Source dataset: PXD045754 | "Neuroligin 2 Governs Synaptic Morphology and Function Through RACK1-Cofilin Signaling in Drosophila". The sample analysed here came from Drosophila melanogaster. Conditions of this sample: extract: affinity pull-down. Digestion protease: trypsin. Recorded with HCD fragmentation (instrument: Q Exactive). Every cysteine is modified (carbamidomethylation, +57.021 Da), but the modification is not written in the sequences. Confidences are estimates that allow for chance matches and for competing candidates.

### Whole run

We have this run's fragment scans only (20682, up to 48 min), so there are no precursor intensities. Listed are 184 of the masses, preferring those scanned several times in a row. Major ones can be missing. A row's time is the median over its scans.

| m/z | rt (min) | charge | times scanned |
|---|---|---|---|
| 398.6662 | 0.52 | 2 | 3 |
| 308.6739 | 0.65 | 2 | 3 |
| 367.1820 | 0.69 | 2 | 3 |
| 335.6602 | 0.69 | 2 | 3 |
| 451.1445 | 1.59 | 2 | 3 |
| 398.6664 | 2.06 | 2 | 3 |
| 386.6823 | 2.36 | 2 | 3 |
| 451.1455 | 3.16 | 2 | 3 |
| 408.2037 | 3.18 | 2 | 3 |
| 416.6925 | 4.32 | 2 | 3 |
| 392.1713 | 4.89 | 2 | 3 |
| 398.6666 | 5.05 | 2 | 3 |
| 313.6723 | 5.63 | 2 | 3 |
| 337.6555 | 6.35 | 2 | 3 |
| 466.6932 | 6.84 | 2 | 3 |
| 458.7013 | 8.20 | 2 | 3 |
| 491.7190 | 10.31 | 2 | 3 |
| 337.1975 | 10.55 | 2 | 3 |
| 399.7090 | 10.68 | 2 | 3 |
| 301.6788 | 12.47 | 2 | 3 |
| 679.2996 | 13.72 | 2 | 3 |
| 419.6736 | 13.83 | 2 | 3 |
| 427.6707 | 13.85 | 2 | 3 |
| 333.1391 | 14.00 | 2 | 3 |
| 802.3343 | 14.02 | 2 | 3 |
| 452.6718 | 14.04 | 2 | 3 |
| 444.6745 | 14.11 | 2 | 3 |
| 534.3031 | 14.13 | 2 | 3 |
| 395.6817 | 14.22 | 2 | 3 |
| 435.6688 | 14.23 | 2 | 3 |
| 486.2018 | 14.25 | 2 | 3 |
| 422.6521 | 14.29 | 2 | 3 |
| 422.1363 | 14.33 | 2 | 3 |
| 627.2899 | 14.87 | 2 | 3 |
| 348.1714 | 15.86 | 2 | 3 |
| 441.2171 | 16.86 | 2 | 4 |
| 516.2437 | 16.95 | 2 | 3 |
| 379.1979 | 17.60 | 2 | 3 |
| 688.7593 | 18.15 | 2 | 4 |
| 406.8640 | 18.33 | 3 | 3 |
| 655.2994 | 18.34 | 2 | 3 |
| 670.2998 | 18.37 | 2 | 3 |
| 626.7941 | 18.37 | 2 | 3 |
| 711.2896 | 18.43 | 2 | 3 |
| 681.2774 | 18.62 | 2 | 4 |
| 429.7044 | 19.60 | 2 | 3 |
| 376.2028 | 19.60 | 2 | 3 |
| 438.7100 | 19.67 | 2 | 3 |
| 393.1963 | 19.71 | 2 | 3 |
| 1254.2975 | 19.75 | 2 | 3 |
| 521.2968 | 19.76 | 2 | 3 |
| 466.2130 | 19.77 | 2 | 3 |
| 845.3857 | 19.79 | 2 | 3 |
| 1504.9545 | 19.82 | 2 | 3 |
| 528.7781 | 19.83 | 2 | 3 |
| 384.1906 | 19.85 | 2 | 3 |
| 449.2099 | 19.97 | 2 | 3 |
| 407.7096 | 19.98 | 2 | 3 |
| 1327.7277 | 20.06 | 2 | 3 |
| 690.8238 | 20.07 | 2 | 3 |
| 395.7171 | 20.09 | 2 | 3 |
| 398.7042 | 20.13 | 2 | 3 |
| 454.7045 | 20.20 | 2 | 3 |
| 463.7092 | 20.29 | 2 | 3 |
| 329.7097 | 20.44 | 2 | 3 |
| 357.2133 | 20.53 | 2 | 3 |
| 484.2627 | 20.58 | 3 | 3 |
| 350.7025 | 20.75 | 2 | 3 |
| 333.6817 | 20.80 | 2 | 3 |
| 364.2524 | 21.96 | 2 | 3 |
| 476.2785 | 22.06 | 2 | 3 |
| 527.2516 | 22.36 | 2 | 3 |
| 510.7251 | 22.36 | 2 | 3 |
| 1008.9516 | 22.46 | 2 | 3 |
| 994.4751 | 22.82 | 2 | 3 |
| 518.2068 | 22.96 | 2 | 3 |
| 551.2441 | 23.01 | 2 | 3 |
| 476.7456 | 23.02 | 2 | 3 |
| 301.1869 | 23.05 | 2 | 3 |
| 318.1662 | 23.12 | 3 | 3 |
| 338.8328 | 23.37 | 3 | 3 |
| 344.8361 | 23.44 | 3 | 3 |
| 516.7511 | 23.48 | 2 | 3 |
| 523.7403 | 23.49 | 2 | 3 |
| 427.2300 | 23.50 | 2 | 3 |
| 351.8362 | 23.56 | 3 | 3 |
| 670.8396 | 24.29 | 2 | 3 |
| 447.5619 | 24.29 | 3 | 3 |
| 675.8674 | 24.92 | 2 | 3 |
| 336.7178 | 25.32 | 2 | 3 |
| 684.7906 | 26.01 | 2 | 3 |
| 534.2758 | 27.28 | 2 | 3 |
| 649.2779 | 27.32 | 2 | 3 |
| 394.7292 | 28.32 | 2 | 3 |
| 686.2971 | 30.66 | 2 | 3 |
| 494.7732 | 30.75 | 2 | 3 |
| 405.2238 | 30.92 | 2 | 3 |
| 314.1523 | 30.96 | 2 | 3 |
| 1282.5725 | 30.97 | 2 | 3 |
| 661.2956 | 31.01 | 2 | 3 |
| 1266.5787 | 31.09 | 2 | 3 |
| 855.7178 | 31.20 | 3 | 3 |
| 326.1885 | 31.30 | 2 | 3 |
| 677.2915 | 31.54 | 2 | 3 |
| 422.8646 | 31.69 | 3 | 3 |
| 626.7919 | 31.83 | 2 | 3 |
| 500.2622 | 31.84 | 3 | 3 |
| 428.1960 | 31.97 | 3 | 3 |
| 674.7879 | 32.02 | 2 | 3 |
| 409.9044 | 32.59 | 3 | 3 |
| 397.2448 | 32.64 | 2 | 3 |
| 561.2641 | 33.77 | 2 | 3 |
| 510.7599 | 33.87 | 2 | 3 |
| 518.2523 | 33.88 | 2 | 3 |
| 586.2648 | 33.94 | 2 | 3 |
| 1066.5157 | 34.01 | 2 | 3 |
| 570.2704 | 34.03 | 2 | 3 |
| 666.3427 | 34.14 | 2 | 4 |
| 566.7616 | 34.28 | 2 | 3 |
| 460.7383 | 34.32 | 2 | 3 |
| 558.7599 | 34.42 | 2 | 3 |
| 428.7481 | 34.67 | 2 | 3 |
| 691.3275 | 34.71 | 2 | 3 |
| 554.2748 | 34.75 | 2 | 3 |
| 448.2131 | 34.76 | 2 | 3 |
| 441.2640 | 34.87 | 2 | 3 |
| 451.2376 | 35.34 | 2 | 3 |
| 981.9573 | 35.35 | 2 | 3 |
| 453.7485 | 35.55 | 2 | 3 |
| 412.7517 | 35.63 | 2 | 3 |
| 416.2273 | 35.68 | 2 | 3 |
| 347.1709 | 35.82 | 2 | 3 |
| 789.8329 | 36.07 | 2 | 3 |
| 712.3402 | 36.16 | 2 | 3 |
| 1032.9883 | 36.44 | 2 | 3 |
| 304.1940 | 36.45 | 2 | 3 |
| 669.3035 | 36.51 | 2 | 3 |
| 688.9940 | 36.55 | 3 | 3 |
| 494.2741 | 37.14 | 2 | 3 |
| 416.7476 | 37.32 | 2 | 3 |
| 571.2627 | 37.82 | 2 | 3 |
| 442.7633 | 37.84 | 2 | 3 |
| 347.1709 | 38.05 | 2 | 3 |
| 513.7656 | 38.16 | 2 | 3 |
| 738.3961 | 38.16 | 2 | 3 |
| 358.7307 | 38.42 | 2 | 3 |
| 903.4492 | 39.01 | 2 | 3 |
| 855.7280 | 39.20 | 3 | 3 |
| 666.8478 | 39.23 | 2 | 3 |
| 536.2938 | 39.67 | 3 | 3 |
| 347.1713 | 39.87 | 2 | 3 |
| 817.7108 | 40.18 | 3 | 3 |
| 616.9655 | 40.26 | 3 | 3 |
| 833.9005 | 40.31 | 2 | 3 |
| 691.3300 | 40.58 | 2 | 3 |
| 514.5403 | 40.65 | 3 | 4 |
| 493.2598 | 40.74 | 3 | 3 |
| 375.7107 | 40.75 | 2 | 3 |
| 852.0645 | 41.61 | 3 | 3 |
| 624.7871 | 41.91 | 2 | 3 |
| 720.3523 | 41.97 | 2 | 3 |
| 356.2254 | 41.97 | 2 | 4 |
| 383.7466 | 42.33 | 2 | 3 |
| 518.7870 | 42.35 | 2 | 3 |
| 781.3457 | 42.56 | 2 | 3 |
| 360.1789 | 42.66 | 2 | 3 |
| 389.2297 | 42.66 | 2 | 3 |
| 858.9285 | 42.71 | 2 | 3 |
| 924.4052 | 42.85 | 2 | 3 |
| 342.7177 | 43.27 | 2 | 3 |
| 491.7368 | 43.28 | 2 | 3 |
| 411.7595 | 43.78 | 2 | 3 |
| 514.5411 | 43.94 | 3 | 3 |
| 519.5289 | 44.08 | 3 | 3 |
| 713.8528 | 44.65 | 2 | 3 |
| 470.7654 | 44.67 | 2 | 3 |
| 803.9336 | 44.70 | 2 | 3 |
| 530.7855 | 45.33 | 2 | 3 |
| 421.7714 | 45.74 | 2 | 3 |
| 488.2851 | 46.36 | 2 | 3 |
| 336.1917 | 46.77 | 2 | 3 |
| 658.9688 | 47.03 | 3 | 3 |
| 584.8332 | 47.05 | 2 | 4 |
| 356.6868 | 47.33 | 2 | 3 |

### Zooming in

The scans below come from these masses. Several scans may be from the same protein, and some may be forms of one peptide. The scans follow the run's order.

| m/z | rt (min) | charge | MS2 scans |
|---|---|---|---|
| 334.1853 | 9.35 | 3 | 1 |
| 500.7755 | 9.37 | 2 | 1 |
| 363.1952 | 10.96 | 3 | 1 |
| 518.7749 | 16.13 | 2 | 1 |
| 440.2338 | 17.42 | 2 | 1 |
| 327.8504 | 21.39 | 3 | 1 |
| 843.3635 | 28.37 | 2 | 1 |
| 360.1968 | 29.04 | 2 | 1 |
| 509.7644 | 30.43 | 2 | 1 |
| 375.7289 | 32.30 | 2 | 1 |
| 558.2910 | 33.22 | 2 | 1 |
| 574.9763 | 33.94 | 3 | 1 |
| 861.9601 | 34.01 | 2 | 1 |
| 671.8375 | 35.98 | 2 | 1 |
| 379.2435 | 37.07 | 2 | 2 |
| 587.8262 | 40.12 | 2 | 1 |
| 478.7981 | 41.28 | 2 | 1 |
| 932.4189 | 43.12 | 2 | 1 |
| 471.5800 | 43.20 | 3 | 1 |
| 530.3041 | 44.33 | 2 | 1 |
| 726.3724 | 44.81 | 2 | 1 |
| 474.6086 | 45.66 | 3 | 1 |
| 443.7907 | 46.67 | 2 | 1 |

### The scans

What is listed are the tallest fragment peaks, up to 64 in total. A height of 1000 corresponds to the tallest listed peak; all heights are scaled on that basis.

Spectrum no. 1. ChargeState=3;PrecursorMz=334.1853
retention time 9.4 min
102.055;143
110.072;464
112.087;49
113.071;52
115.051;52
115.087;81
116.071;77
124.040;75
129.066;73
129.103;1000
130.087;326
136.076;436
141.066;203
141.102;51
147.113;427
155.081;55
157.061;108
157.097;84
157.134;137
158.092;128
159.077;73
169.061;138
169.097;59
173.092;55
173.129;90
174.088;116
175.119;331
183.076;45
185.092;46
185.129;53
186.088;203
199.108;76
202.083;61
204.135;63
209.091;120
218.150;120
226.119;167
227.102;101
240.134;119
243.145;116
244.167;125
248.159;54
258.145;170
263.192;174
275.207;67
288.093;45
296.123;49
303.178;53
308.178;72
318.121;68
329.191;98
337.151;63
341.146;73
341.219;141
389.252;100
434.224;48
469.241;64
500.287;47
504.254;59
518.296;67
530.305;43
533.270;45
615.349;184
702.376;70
Peak assignments: 147.11 = y1 | 275.21 = y2 | 389.25 = y3 | 518.30 = y4 | 615.35 = y5 | 308.18 = y5++ | 702.38 = y6 | 185.13 = b2 | 129.10 = y1-H2O | 130.09 = y1-NH3 | 500.29 = y4-H2O | 157.13 = a2 | 102.06 = imm E
Proposed peptide: LANSPENKK (high)

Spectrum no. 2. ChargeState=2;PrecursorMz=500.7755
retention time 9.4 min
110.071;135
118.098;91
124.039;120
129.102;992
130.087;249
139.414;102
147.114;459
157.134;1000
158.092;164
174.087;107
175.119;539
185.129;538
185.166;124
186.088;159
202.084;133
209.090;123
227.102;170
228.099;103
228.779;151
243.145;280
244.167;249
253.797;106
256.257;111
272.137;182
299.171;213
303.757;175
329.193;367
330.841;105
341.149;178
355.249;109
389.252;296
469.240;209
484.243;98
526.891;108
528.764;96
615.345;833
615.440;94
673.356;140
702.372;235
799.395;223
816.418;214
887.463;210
Same neutral mass as scan 1, in a different charge state and at about the same time. Shared peaks include scan 1's b2, y1, y3, y5 and y6.
Peak assignments: 147.11 = y1 | 389.25 = y3 | 615.35 = y5 | 702.37 = y6 | 816.42 = y7 | 887.46 = y8 | 185.13 = b2 | 299.17 = b3 | 129.10 = y1-H2O | 130.09 = y1-NH3 | 799.40 = y7-NH3 | 157.13 = a2 | 158.09 = int AN-CO | 174.09 = int NS-CO | 186.09 = int AN | 202.08 = int NS | 209.09 = int PE-H2O | 227.10 = int PE | 243.15 = int NK | 469.24 = int PENK
Proposed peptide: LANSPENKK (high)

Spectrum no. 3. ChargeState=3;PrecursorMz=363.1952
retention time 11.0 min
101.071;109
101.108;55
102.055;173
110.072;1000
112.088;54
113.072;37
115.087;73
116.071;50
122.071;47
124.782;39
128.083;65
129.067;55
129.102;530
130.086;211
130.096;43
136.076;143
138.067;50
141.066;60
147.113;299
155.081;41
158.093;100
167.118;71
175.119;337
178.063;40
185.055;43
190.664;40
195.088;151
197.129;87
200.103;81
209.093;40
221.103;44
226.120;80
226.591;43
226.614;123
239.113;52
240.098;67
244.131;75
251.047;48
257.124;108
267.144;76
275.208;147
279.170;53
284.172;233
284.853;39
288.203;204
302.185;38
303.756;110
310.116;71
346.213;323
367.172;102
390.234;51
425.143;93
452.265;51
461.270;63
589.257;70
Peak assignments: 147.11 = y1 | 275.21 = y2 | 390.23 = y3 | 461.27 = y4 | 257.12 = b3 | 129.10 = y1-H2O | 130.09 = y1-NH3 | 239.11 = b3-H2O | 240.10 = b3-NH3 | 367.17 = b4-H2O | 101.07 = a1 | 158.09 = a2 | 101.11 = imm K | 102.06 = imm E
Proposed peptide: QGAQIEADKK (high)

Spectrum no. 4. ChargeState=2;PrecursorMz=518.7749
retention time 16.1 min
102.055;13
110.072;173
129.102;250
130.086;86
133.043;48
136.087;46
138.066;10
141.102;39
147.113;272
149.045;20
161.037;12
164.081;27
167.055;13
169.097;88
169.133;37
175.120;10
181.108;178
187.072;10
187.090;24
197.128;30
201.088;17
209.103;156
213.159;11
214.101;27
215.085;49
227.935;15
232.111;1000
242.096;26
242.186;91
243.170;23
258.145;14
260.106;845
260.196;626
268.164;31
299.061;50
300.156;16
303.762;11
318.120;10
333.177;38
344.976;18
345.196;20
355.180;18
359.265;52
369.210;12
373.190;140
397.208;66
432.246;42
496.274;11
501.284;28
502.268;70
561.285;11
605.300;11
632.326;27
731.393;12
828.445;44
Peak assignments: 147.11 = y1 | 333.18 = y3 | 432.25 = y4 | 561.29 = y5 | 632.33 = y6 | 731.39 = y7 | 828.45 = y8 | 209.10 = b2 | 605.30 = b6 | 129.10 = y1-H2O | 130.09 = y1-NH3 | 258.15 = y2-H2O | 181.11 = a2 | 268.16 = int APV | 300.16 = int VAE | 397.21 = int PVAE | 496.27 = int PVAEV | 102.06 = imm E | 110.07 = imm H
Proposed peptide: HAPVAEVGEK (high)

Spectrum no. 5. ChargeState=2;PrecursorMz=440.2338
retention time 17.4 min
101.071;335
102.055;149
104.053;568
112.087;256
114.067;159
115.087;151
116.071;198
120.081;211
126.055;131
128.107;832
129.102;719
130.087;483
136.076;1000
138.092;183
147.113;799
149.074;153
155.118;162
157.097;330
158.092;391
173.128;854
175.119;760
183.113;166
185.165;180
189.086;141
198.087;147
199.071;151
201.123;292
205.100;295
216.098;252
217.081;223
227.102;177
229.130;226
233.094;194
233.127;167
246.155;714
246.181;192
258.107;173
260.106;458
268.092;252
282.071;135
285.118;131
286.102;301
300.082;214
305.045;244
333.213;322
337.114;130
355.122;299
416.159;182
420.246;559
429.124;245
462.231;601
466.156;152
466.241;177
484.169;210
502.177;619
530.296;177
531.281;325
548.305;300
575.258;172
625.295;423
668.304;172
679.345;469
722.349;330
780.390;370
Peak assignments: 147.11 = y1 | 246.18 = y2 | 333.21 = y3 | 420.25 = y4 | 548.31 = y5 | 679.35 = y6 | 780.39 = y7 | 201.12 = b2 | 129.10 = y1-H2O | 130.09 = y1-NH3 | 530.30 = y5-H2O | 531.28 = y5-NH3 | 183.11 = b2-H2O | 173.13 = a2 | 101.07 = imm Q | 104.05 = imm M
Proposed peptide: VTMQSSVK (high)

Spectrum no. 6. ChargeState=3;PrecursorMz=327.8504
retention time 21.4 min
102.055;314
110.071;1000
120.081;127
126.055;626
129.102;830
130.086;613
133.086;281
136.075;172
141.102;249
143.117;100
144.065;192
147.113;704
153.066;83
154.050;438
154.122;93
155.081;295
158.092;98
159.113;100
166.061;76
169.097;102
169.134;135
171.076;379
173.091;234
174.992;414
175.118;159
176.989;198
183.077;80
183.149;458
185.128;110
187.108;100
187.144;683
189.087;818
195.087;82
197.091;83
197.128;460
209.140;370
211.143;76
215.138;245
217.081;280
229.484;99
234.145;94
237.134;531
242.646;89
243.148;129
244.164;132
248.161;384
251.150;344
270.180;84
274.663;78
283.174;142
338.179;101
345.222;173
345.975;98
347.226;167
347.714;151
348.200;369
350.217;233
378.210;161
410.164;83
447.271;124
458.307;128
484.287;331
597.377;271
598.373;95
Peak assignments: 147.11 = y1 | 248.16 = y2 | 347.23 = y3 | 484.29 = y4 | 242.65 = y4++ | 597.38 = y5 | 347.71 = y6++ | 217.08 = b2 | 129.10 = y1-H2O | 130.09 = y1-NH3 | 189.09 = a2 | 338.18 = int HVT | 348.20 = int PLH | 350.22 = int LHV | 447.27 = int PLHV | 102.06 = imm E | 110.07 = imm H
Proposed peptide: SEAPLHVTK (high)

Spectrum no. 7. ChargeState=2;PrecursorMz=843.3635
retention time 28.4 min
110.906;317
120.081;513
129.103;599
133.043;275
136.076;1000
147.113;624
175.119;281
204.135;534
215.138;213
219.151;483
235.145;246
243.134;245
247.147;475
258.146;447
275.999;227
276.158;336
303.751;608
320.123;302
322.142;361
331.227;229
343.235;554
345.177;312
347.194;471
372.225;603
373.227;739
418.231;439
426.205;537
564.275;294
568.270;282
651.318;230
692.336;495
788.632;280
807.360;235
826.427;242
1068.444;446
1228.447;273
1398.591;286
Peak assignments: 175.12 = y1 | 564.28 = y5 | 692.34 = y6 | 807.36 = y7 | 1068.44 = y9 | 1398.59 = y12 | 345.18 = b4 | 133.04 = imm C(cam)
Proposed peptide: SSIGICCTDQSTSNR (high)

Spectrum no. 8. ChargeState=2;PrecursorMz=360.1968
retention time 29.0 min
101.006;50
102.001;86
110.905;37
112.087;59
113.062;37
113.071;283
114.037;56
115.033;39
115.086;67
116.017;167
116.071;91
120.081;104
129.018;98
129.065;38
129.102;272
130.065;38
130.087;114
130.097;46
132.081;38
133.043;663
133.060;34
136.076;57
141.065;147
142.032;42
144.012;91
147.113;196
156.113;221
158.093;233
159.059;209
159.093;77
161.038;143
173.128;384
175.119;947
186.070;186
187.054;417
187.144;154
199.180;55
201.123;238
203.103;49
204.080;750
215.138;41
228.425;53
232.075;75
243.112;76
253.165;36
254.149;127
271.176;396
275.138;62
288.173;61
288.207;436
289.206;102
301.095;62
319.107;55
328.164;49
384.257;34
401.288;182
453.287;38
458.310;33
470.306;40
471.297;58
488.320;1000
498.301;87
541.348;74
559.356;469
Peak assignments: nothing assigned
Proposed peptide: no reliable match

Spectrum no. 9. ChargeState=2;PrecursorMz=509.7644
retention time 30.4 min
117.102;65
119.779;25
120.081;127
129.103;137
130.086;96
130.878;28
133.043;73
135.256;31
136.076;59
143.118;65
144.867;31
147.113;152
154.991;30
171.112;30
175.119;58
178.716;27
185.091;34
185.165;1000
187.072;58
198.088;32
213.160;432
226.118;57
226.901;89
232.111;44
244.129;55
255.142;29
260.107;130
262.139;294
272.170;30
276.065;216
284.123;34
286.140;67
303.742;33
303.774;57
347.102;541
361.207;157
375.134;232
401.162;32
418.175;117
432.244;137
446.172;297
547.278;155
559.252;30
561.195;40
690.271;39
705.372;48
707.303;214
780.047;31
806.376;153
Peak assignments: 147.11 = y1 | 262.14 = y2 | 361.21 = y3 | 432.24 = y4 | 707.30 = y6 | 806.38 = y7 | 213.16 = b2 | 129.10 = y1-H2O | 130.09 = y1-NH3 | 244.13 = y2-H2O | 690.27 = y6-NH3 | 185.17 = a2 | 143.12 = int AV-CO | 171.11 = int AV | 187.07 = int DA | 232.11 = int VC-CO | 260.11 = int VC | 276.07 = int CD | 286.14 = int DAV | 347.10 = int CDA | 375.13 = int VCD | 446.17 = int VCDA | 133.04 = imm C(cam)
Proposed peptide: VLVCDAVDK (high)

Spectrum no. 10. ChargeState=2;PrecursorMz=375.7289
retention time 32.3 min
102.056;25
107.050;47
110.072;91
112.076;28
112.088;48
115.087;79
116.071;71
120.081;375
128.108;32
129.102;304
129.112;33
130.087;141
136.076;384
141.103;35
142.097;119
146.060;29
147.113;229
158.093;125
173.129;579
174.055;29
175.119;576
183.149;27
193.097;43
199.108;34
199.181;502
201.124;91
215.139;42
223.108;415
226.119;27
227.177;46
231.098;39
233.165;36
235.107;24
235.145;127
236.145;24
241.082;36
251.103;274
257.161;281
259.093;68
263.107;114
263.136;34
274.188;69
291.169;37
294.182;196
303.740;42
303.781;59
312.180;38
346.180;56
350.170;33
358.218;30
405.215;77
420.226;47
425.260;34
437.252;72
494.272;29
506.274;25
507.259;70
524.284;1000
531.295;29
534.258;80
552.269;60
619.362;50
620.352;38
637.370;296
Peak assignments: nothing assigned
Proposed peptide: no confident match

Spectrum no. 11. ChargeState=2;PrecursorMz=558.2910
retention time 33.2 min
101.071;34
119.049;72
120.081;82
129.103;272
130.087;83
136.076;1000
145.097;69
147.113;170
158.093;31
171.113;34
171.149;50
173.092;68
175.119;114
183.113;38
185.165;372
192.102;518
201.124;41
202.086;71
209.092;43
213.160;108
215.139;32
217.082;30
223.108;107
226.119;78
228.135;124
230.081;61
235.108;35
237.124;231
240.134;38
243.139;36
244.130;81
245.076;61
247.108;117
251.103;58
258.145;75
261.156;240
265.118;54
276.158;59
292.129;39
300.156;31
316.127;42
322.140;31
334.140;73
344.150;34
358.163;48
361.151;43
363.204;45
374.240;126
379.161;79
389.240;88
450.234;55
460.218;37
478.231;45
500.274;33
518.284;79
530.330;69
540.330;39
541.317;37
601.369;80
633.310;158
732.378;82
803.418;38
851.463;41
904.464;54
Peak assignments: 147.11 = y1 | 261.16 = y2 | 374.24 = y3 | 530.33 = y5 | 601.37 = y6 | 851.46 = y8 | 265.12 = b2 | 129.10 = y1-H2O | 130.09 = y1-NH3 | 244.13 = y2-NH3 | 247.11 = b2-H2O | 334.14 = b3-H2O | 237.12 = a2 | 228.14 = int AGV | 292.13 = int YAG | 322.14 = int SYA | 379.16 = int SYAG | 136.08 = imm Y
Proposed peptide: YTSYAGVINK (high)

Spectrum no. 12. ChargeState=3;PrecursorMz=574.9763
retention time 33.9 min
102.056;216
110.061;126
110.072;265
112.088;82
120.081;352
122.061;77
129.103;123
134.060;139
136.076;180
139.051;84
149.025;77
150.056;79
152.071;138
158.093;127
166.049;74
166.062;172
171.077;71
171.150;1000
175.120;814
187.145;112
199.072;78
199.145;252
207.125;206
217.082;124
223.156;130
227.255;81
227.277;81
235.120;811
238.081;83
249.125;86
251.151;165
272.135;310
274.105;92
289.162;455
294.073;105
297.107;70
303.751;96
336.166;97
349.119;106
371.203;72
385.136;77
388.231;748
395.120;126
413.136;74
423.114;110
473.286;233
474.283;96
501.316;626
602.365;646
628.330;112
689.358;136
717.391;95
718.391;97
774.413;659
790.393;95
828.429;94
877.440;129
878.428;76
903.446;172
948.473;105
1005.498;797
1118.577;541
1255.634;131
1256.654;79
Peak assignments: 175.12 = y1 | 473.29 = y4 | 689.36 = y6 | 790.39 = y7 | 877.44 = y8 | 948.47 = y9 | 1005.50 = y10 | 1118.58 = y11 | 1255.63 = y12 | 628.33 = y12++ | 199.15 = b2 | 388.23 = b8++ | 158.09 = y1-NH3 | 171.15 = a2 | 336.17 = int TPH | 102.06 = imm E | 110.07 = imm H | 112.09 = imm R-NH3
Proposed peptide: VVATPHLGASTSEAQVR (high)

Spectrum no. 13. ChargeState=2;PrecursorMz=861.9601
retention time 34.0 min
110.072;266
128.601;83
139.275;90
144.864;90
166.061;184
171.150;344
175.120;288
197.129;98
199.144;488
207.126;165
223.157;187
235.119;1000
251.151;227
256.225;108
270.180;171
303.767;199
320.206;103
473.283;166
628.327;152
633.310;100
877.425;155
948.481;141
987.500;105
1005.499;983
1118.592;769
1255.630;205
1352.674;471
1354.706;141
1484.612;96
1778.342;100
Same neutral mass as scan 12, in a different charge state and at about the same time. Recurring here: scan 12's y1, y4, y8, y9, y10, y11, y12 and y12++.
Peak assignments: 175.12 = y1 | 473.28 = y4 | 877.43 = y8 | 948.48 = y9 | 1005.50 = y10 | 1118.59 = y11 | 1255.63 = y12 | 628.33 = y12++ | 1352.67 = y13 | 199.14 = b2 | 270.18 = b3 | 987.50 = y10-H2O | 171.15 = a2 | 207.13 = int PH-CO | 223.16 = int HL-CO | 235.12 = int PH | 251.15 = int HL | 110.07 = imm H
Proposed peptide: VVATPHLGASTSEAQVR (high)

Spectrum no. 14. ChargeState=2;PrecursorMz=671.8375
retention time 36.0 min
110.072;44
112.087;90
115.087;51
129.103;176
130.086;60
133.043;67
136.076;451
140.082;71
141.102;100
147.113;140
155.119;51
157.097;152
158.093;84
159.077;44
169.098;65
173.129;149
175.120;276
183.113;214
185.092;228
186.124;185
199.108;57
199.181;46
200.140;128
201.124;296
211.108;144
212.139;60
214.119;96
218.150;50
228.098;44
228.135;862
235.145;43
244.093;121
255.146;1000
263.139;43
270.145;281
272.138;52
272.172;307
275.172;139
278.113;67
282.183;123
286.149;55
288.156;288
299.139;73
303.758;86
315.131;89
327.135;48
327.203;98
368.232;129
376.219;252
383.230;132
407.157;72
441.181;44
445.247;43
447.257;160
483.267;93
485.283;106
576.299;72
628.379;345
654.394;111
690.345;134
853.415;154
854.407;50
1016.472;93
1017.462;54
Peak assignments: 147.11 = y1 | 218.15 = y2 | 275.17 = y3 | 376.22 = y4 | 447.26 = y5 | 576.30 = y6 | 690.35 = y7 | 853.42 = y8 | 1016.47 = y9 | 228.14 = b2 | 327.20 = b3 | 129.10 = y1-H2O | 130.09 = y1-NH3 | 201.12 = y2-NH3 | 211.11 = b2-NH3 | 200.14 = a2 | 315.13 = int NEA | 407.16 = int YNE | 136.08 = imm Y
Proposed peptide: INVYYNEATGAK (high)

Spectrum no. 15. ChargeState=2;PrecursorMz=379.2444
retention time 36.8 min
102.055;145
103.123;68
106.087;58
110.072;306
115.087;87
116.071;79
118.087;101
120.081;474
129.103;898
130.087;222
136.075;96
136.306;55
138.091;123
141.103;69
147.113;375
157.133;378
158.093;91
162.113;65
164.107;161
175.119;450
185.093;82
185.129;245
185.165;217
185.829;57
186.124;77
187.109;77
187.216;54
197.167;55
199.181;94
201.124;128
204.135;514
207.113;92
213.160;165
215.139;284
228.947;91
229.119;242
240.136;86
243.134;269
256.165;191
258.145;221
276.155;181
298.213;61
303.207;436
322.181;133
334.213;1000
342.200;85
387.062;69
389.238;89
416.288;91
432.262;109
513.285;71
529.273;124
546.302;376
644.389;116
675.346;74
Peak assignments: 147.11 = y1 | 204.14 = y2 | 303.21 = y3 | 416.29 = y4 | 644.39 = y6 | 243.13 = b2 | 342.20 = b3 | 129.10 = y1-H2O | 130.09 = y1-NH3 | 186.12 = y2-H2O | 187.11 = y2-NH3 | 215.14 = a2 | 102.06 = imm E
Proposed peptide: IEVLVGK (high)

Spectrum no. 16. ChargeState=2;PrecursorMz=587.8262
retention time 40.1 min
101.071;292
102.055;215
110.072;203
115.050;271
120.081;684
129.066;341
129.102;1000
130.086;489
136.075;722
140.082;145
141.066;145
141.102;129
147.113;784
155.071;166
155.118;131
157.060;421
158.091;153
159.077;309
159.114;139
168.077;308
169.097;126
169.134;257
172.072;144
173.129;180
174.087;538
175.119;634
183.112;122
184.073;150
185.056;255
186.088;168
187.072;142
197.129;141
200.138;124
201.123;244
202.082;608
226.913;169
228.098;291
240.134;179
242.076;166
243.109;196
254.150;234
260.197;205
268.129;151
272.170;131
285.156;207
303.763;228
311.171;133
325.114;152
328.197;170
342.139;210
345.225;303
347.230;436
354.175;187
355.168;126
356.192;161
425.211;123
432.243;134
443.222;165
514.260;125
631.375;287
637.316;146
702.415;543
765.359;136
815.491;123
Peak assignments: 147.11 = y1 | 260.20 = y2 | 347.23 = y3 | 631.38 = y6 | 702.42 = y7 | 815.49 = y8 | 202.08 = b2 | 129.10 = y1-H2O | 130.09 = y1-NH3 | 184.07 = b2-H2O | 185.06 = b2-NH3 | 242.08 = b3-NH3 | 342.14 = b4-H2O | 174.09 = a2 | 243.11 = int AGN | 285.16 = int GNI | 356.19 = int LAGN
Proposed peptide: NSGTLAGNISIK (high)

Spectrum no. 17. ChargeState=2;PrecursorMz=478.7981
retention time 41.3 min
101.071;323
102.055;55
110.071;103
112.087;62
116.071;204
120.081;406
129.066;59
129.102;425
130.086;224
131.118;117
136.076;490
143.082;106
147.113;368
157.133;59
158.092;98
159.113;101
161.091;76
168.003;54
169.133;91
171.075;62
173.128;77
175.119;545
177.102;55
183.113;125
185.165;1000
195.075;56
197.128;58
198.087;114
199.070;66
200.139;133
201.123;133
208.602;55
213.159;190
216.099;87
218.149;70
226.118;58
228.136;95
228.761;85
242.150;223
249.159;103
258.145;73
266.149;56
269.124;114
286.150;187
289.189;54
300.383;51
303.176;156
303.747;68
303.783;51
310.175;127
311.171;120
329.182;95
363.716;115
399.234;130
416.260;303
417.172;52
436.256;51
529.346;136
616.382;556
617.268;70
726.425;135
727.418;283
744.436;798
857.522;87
Peak assignments: 175.12 = y1 | 303.18 = y2 | 416.26 = y3 | 529.35 = y4 | 616.38 = y5 | 744.44 = y6 | 857.52 = y7 | 213.16 = b2 | 158.09 = y1-NH3 | 286.15 = y2-NH3 | 399.23 = y3-NH3 | 726.43 = y6-H2O | 727.42 = y6-NH3 | 363.72 = y6-H2O++ | 185.17 = a2 | 173.13 = int SI-CO | 183.11 = int SI-H2O | 198.09 = int QS-H2O | 201.12 = int SI | 216.10 = int QS | 242.15 = int IQ | 311.17 = int IQS-H2O | 329.18 = int IQS | 101.07 = imm Q | 112.09 = imm R-NH3
Proposed peptide: VIQSILQR (high)

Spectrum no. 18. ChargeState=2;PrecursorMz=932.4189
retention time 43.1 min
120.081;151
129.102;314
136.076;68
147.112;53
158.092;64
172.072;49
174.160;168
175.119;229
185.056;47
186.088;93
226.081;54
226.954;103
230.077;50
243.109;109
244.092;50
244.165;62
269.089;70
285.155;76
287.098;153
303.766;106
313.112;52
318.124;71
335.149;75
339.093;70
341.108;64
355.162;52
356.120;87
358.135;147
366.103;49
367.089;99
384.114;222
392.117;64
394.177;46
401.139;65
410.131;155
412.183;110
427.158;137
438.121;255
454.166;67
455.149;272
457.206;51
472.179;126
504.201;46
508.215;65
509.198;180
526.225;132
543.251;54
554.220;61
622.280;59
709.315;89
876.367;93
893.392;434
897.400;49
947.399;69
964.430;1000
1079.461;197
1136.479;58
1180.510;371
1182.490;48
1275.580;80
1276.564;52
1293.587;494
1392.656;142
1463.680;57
Peak assignments: 175.12 = y1 | 335.15 = y2 | 622.28 = y4 | 709.32 = y5 | 893.39 = y7 | 964.43 = y8 | 1079.46 = y9 | 1180.51 = y10 | 1293.59 = y11 | 1392.66 = y12 | 1463.68 = y13 | 230.08 = b2 | 287.10 = b3 | 401.14 = b4 | 472.18 = b5 | 158.09 = y1-NH3 | 318.12 = y2-NH3 | 504.20 = y3-NH3 | 876.37 = y7-NH3 | 947.40 = y8-NH3 | 1275.58 = y11-H2O | 1276.56 = y11-NH3 | 269.09 = b3-H2O | 384.11 = b4-NH3 | 454.17 = b5-H2O | 455.15 = b5-NH3 | 554.22 = b6-NH3 | 172.07 = int GN | 186.09 = int NA | 243.11 = int GNA | 285.16 = int NAV | 358.14 = int N(deam)GNA
Proposed peptide: NN(deam)GNAVLTDAPSSTWCR (fairly high)

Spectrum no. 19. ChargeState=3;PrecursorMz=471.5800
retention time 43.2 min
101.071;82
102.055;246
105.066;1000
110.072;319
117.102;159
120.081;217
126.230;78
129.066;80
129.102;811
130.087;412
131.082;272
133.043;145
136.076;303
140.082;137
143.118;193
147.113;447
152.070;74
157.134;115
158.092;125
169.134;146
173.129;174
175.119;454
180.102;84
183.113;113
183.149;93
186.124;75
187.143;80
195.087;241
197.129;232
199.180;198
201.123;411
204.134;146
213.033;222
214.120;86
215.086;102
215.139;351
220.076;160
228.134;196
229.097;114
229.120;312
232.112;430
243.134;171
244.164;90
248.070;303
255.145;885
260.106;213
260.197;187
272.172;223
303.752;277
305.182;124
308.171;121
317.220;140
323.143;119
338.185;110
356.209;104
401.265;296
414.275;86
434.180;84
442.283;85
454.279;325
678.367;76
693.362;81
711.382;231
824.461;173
Peak assignments: 147.11 = y1 | 260.20 = y2 | 317.22 = y3 | 454.28 = y4 | 711.38 = y6 | 824.46 = y7 | 248.07 = b2 | 129.10 = y1-H2O | 130.09 = y1-NH3 | 693.36 = y6-H2O | 220.08 = a2 | 101.07 = imm Q | 102.06 = imm E | 110.07 = imm H | 133.04 = imm C(cam)
Proposed peptide: SCVELLEQHGIK (high)

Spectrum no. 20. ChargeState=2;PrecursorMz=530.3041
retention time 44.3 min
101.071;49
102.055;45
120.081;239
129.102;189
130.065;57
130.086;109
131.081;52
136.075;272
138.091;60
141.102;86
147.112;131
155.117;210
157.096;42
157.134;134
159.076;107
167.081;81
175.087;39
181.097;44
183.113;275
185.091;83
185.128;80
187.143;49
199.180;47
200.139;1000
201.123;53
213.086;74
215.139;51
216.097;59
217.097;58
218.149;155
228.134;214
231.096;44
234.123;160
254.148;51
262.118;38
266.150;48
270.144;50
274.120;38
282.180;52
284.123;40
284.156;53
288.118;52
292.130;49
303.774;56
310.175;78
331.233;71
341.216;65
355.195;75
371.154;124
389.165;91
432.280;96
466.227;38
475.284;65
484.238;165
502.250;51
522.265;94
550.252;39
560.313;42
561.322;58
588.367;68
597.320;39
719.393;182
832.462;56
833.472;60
Peak assignments: 147.11 = y1 | 218.15 = y2 | 331.23 = y3 | 432.28 = y4 | 561.32 = y5 | 719.39 = y7 | 228.13 = b2 | 341.22 = b3 | 129.10 = y1-H2O | 130.09 = y1-NH3 | 201.12 = y2-NH3 | 200.14 = a2 | 288.12 = int SAE | 389.17 = int SAET | 102.06 = imm E
Proposed peptide: NLISAETLAK (high)

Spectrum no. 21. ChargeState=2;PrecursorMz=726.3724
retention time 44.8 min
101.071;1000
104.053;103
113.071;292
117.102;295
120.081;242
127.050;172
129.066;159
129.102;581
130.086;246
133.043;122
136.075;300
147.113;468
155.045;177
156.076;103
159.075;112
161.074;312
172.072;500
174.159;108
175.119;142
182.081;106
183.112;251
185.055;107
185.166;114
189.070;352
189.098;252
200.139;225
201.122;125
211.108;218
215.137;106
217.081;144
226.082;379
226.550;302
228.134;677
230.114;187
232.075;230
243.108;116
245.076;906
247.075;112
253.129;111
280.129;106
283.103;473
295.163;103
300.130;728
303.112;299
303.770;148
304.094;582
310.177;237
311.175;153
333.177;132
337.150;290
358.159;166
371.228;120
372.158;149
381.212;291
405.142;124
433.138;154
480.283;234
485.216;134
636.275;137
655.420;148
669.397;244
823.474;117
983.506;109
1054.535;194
Peak assignments: 147.11 = y1 | 310.18 = y2 | 381.21 = y3 | 480.28 = y4 | 172.07 = b2 | 300.13 = b3 | 129.10 = y1-H2O | 130.09 = y1-NH3 | 155.05 = b2-NH3 | 283.10 = b3-NH3 | 230.11 = int AAS | 303.11 = int ACA | 371.23 = int ASLV | 101.07 = imm Q | 133.04 = imm C(cam) | 136.08 = imm Y
Proposed peptide: GNQVACAASLVAYK (fairly high)

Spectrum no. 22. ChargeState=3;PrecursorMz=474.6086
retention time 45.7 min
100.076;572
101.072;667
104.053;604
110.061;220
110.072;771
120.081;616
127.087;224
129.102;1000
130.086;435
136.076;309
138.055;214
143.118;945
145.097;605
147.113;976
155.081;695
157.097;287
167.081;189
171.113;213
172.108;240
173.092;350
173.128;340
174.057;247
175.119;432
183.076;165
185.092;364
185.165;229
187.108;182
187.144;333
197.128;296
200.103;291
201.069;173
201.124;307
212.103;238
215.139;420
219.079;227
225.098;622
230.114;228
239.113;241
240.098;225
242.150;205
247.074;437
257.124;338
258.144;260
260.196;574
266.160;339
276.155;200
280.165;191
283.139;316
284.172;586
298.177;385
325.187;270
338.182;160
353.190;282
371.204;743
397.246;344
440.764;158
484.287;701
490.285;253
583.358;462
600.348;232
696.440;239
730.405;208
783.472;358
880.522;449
Peak assignments: 147.11 = y1 | 284.17 = y2 | 371.20 = y3 | 484.29 = y4 | 583.36 = y5 | 696.44 = y6 | 783.47 = y7 | 880.52 = y8 | 440.76 = y8++ | 173.09 = b2 | 129.10 = y1-H2O | 130.09 = y1-NH3 | 266.16 = y2-H2O | 353.19 = y3-H2O | 155.08 = b2-H2O | 283.14 = b3-H2O | 145.10 = a2 | 242.15 = int AGI | 257.12 = int QAG | 280.17 = int IPS-H2O | 298.18 = int IPS | 338.18 = int ISH | 397.25 = int PSLV | 101.07 = imm Q | 110.07 = imm H
Proposed peptide: ATQAGIPSLVISHK (high)

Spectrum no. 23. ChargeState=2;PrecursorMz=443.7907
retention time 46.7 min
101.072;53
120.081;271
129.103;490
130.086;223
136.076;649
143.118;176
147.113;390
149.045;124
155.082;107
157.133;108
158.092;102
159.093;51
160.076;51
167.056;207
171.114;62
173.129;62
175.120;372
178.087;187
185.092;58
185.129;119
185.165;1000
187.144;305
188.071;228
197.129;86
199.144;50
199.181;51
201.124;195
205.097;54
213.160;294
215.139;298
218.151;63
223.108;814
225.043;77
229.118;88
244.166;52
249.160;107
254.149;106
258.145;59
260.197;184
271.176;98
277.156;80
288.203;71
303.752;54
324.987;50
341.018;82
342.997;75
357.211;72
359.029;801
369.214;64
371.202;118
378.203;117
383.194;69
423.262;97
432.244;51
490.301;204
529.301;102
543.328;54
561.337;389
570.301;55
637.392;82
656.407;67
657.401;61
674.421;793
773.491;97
Peak assignments: 175.12 = y1 | 288.20 = y2 | 490.30 = y4 | 561.34 = y5 | 674.42 = y6 | 773.49 = y7 | 213.16 = b2 | 158.09 = y1-NH3 | 271.18 = y2-NH3 | 543.33 = y5-H2O | 656.41 = y6-H2O | 657.40 = y6-NH3 | 185.17 = a2
Proposed peptide: LVLATTLR (high)

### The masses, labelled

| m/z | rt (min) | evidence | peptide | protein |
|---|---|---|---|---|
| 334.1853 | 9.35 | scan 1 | LANSPENKK | roh |
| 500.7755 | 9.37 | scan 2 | LANSPENKK | roh |
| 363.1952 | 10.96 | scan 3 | QGAQIEADKK | Gart |
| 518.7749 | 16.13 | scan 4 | HAPVAEVGEK | RE51958p (Q86NS1) |
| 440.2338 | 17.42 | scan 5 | VTMQSSVK | su(r) |
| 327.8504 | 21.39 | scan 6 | SEAPLHVTK | mRpL24 |
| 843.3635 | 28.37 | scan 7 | SSIGICCTDQSTSNR | Phenoloxidase-activating factor 2 (Q9VW19) |
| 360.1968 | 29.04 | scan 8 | not assigned | - |
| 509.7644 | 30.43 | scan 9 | VLVCDAVDK | Phgdh |
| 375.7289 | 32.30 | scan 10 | not assigned | - |
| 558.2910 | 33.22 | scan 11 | YTSYAGVINK | Phgdh |
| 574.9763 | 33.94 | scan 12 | VVATPHLGASTSEAQVR | Phgdh |
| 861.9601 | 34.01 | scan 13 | VVATPHLGASTSEAQVR | Phgdh |
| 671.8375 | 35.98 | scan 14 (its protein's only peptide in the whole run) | INVYYNEATGAK | betaTub85D (rests on one peptide) |
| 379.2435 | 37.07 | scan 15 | IEVLVGK | mRpL24 |
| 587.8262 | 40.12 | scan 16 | NSGTLAGNISIK | RE51958p (Q86NS1) |
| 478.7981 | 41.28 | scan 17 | VIQSILQR | LD44814p (Q8MQQ5) |
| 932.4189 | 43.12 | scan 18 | NN(deam)GNAVLTDAPSSTWCR | RE51958p (Q86NS1) |
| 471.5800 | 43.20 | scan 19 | SCVELLEQHGIK | Phgdh |
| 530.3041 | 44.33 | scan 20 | NLISAETLAK | Phgdh |
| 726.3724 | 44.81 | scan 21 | GNQVACAASLVAYK | RE51958p (Q86NS1) |
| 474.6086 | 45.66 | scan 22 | ATQAGIPSLVISHK | Gart |
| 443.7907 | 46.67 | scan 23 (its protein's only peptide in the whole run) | LVLATTLR | Polr2H (rests on one peptide) |

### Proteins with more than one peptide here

- Scans 3 and 22: 2 peptides of Trifunctional purine biosynthetic protein adenosine-3 (Gart, P00967). These scans cover residues 102-111 and 1201-1214 of its 1353 residues.
- Scans 4, 16, 18 and 21: 4 peptides of RE51958p (CG6045, Q86NS1). These scans cover residues 310-321, 489-498, 767-780 and 859-875 of its 1254 residues.
- Scans 6 and 15: 2 peptides of Large ribosomal subunit protein uL24m (mRpL24, Q9VMY1). These scans cover residues 90-96 and 139-147 of its 247 residues.
- Scans 9, 11, 12, 13, 19 and 20: 5 peptides of GH03305p (Phgdh, Q9VKI8). These scans cover residues 8-28, 215-224, 281-297 and 316-325 of its 332 residues.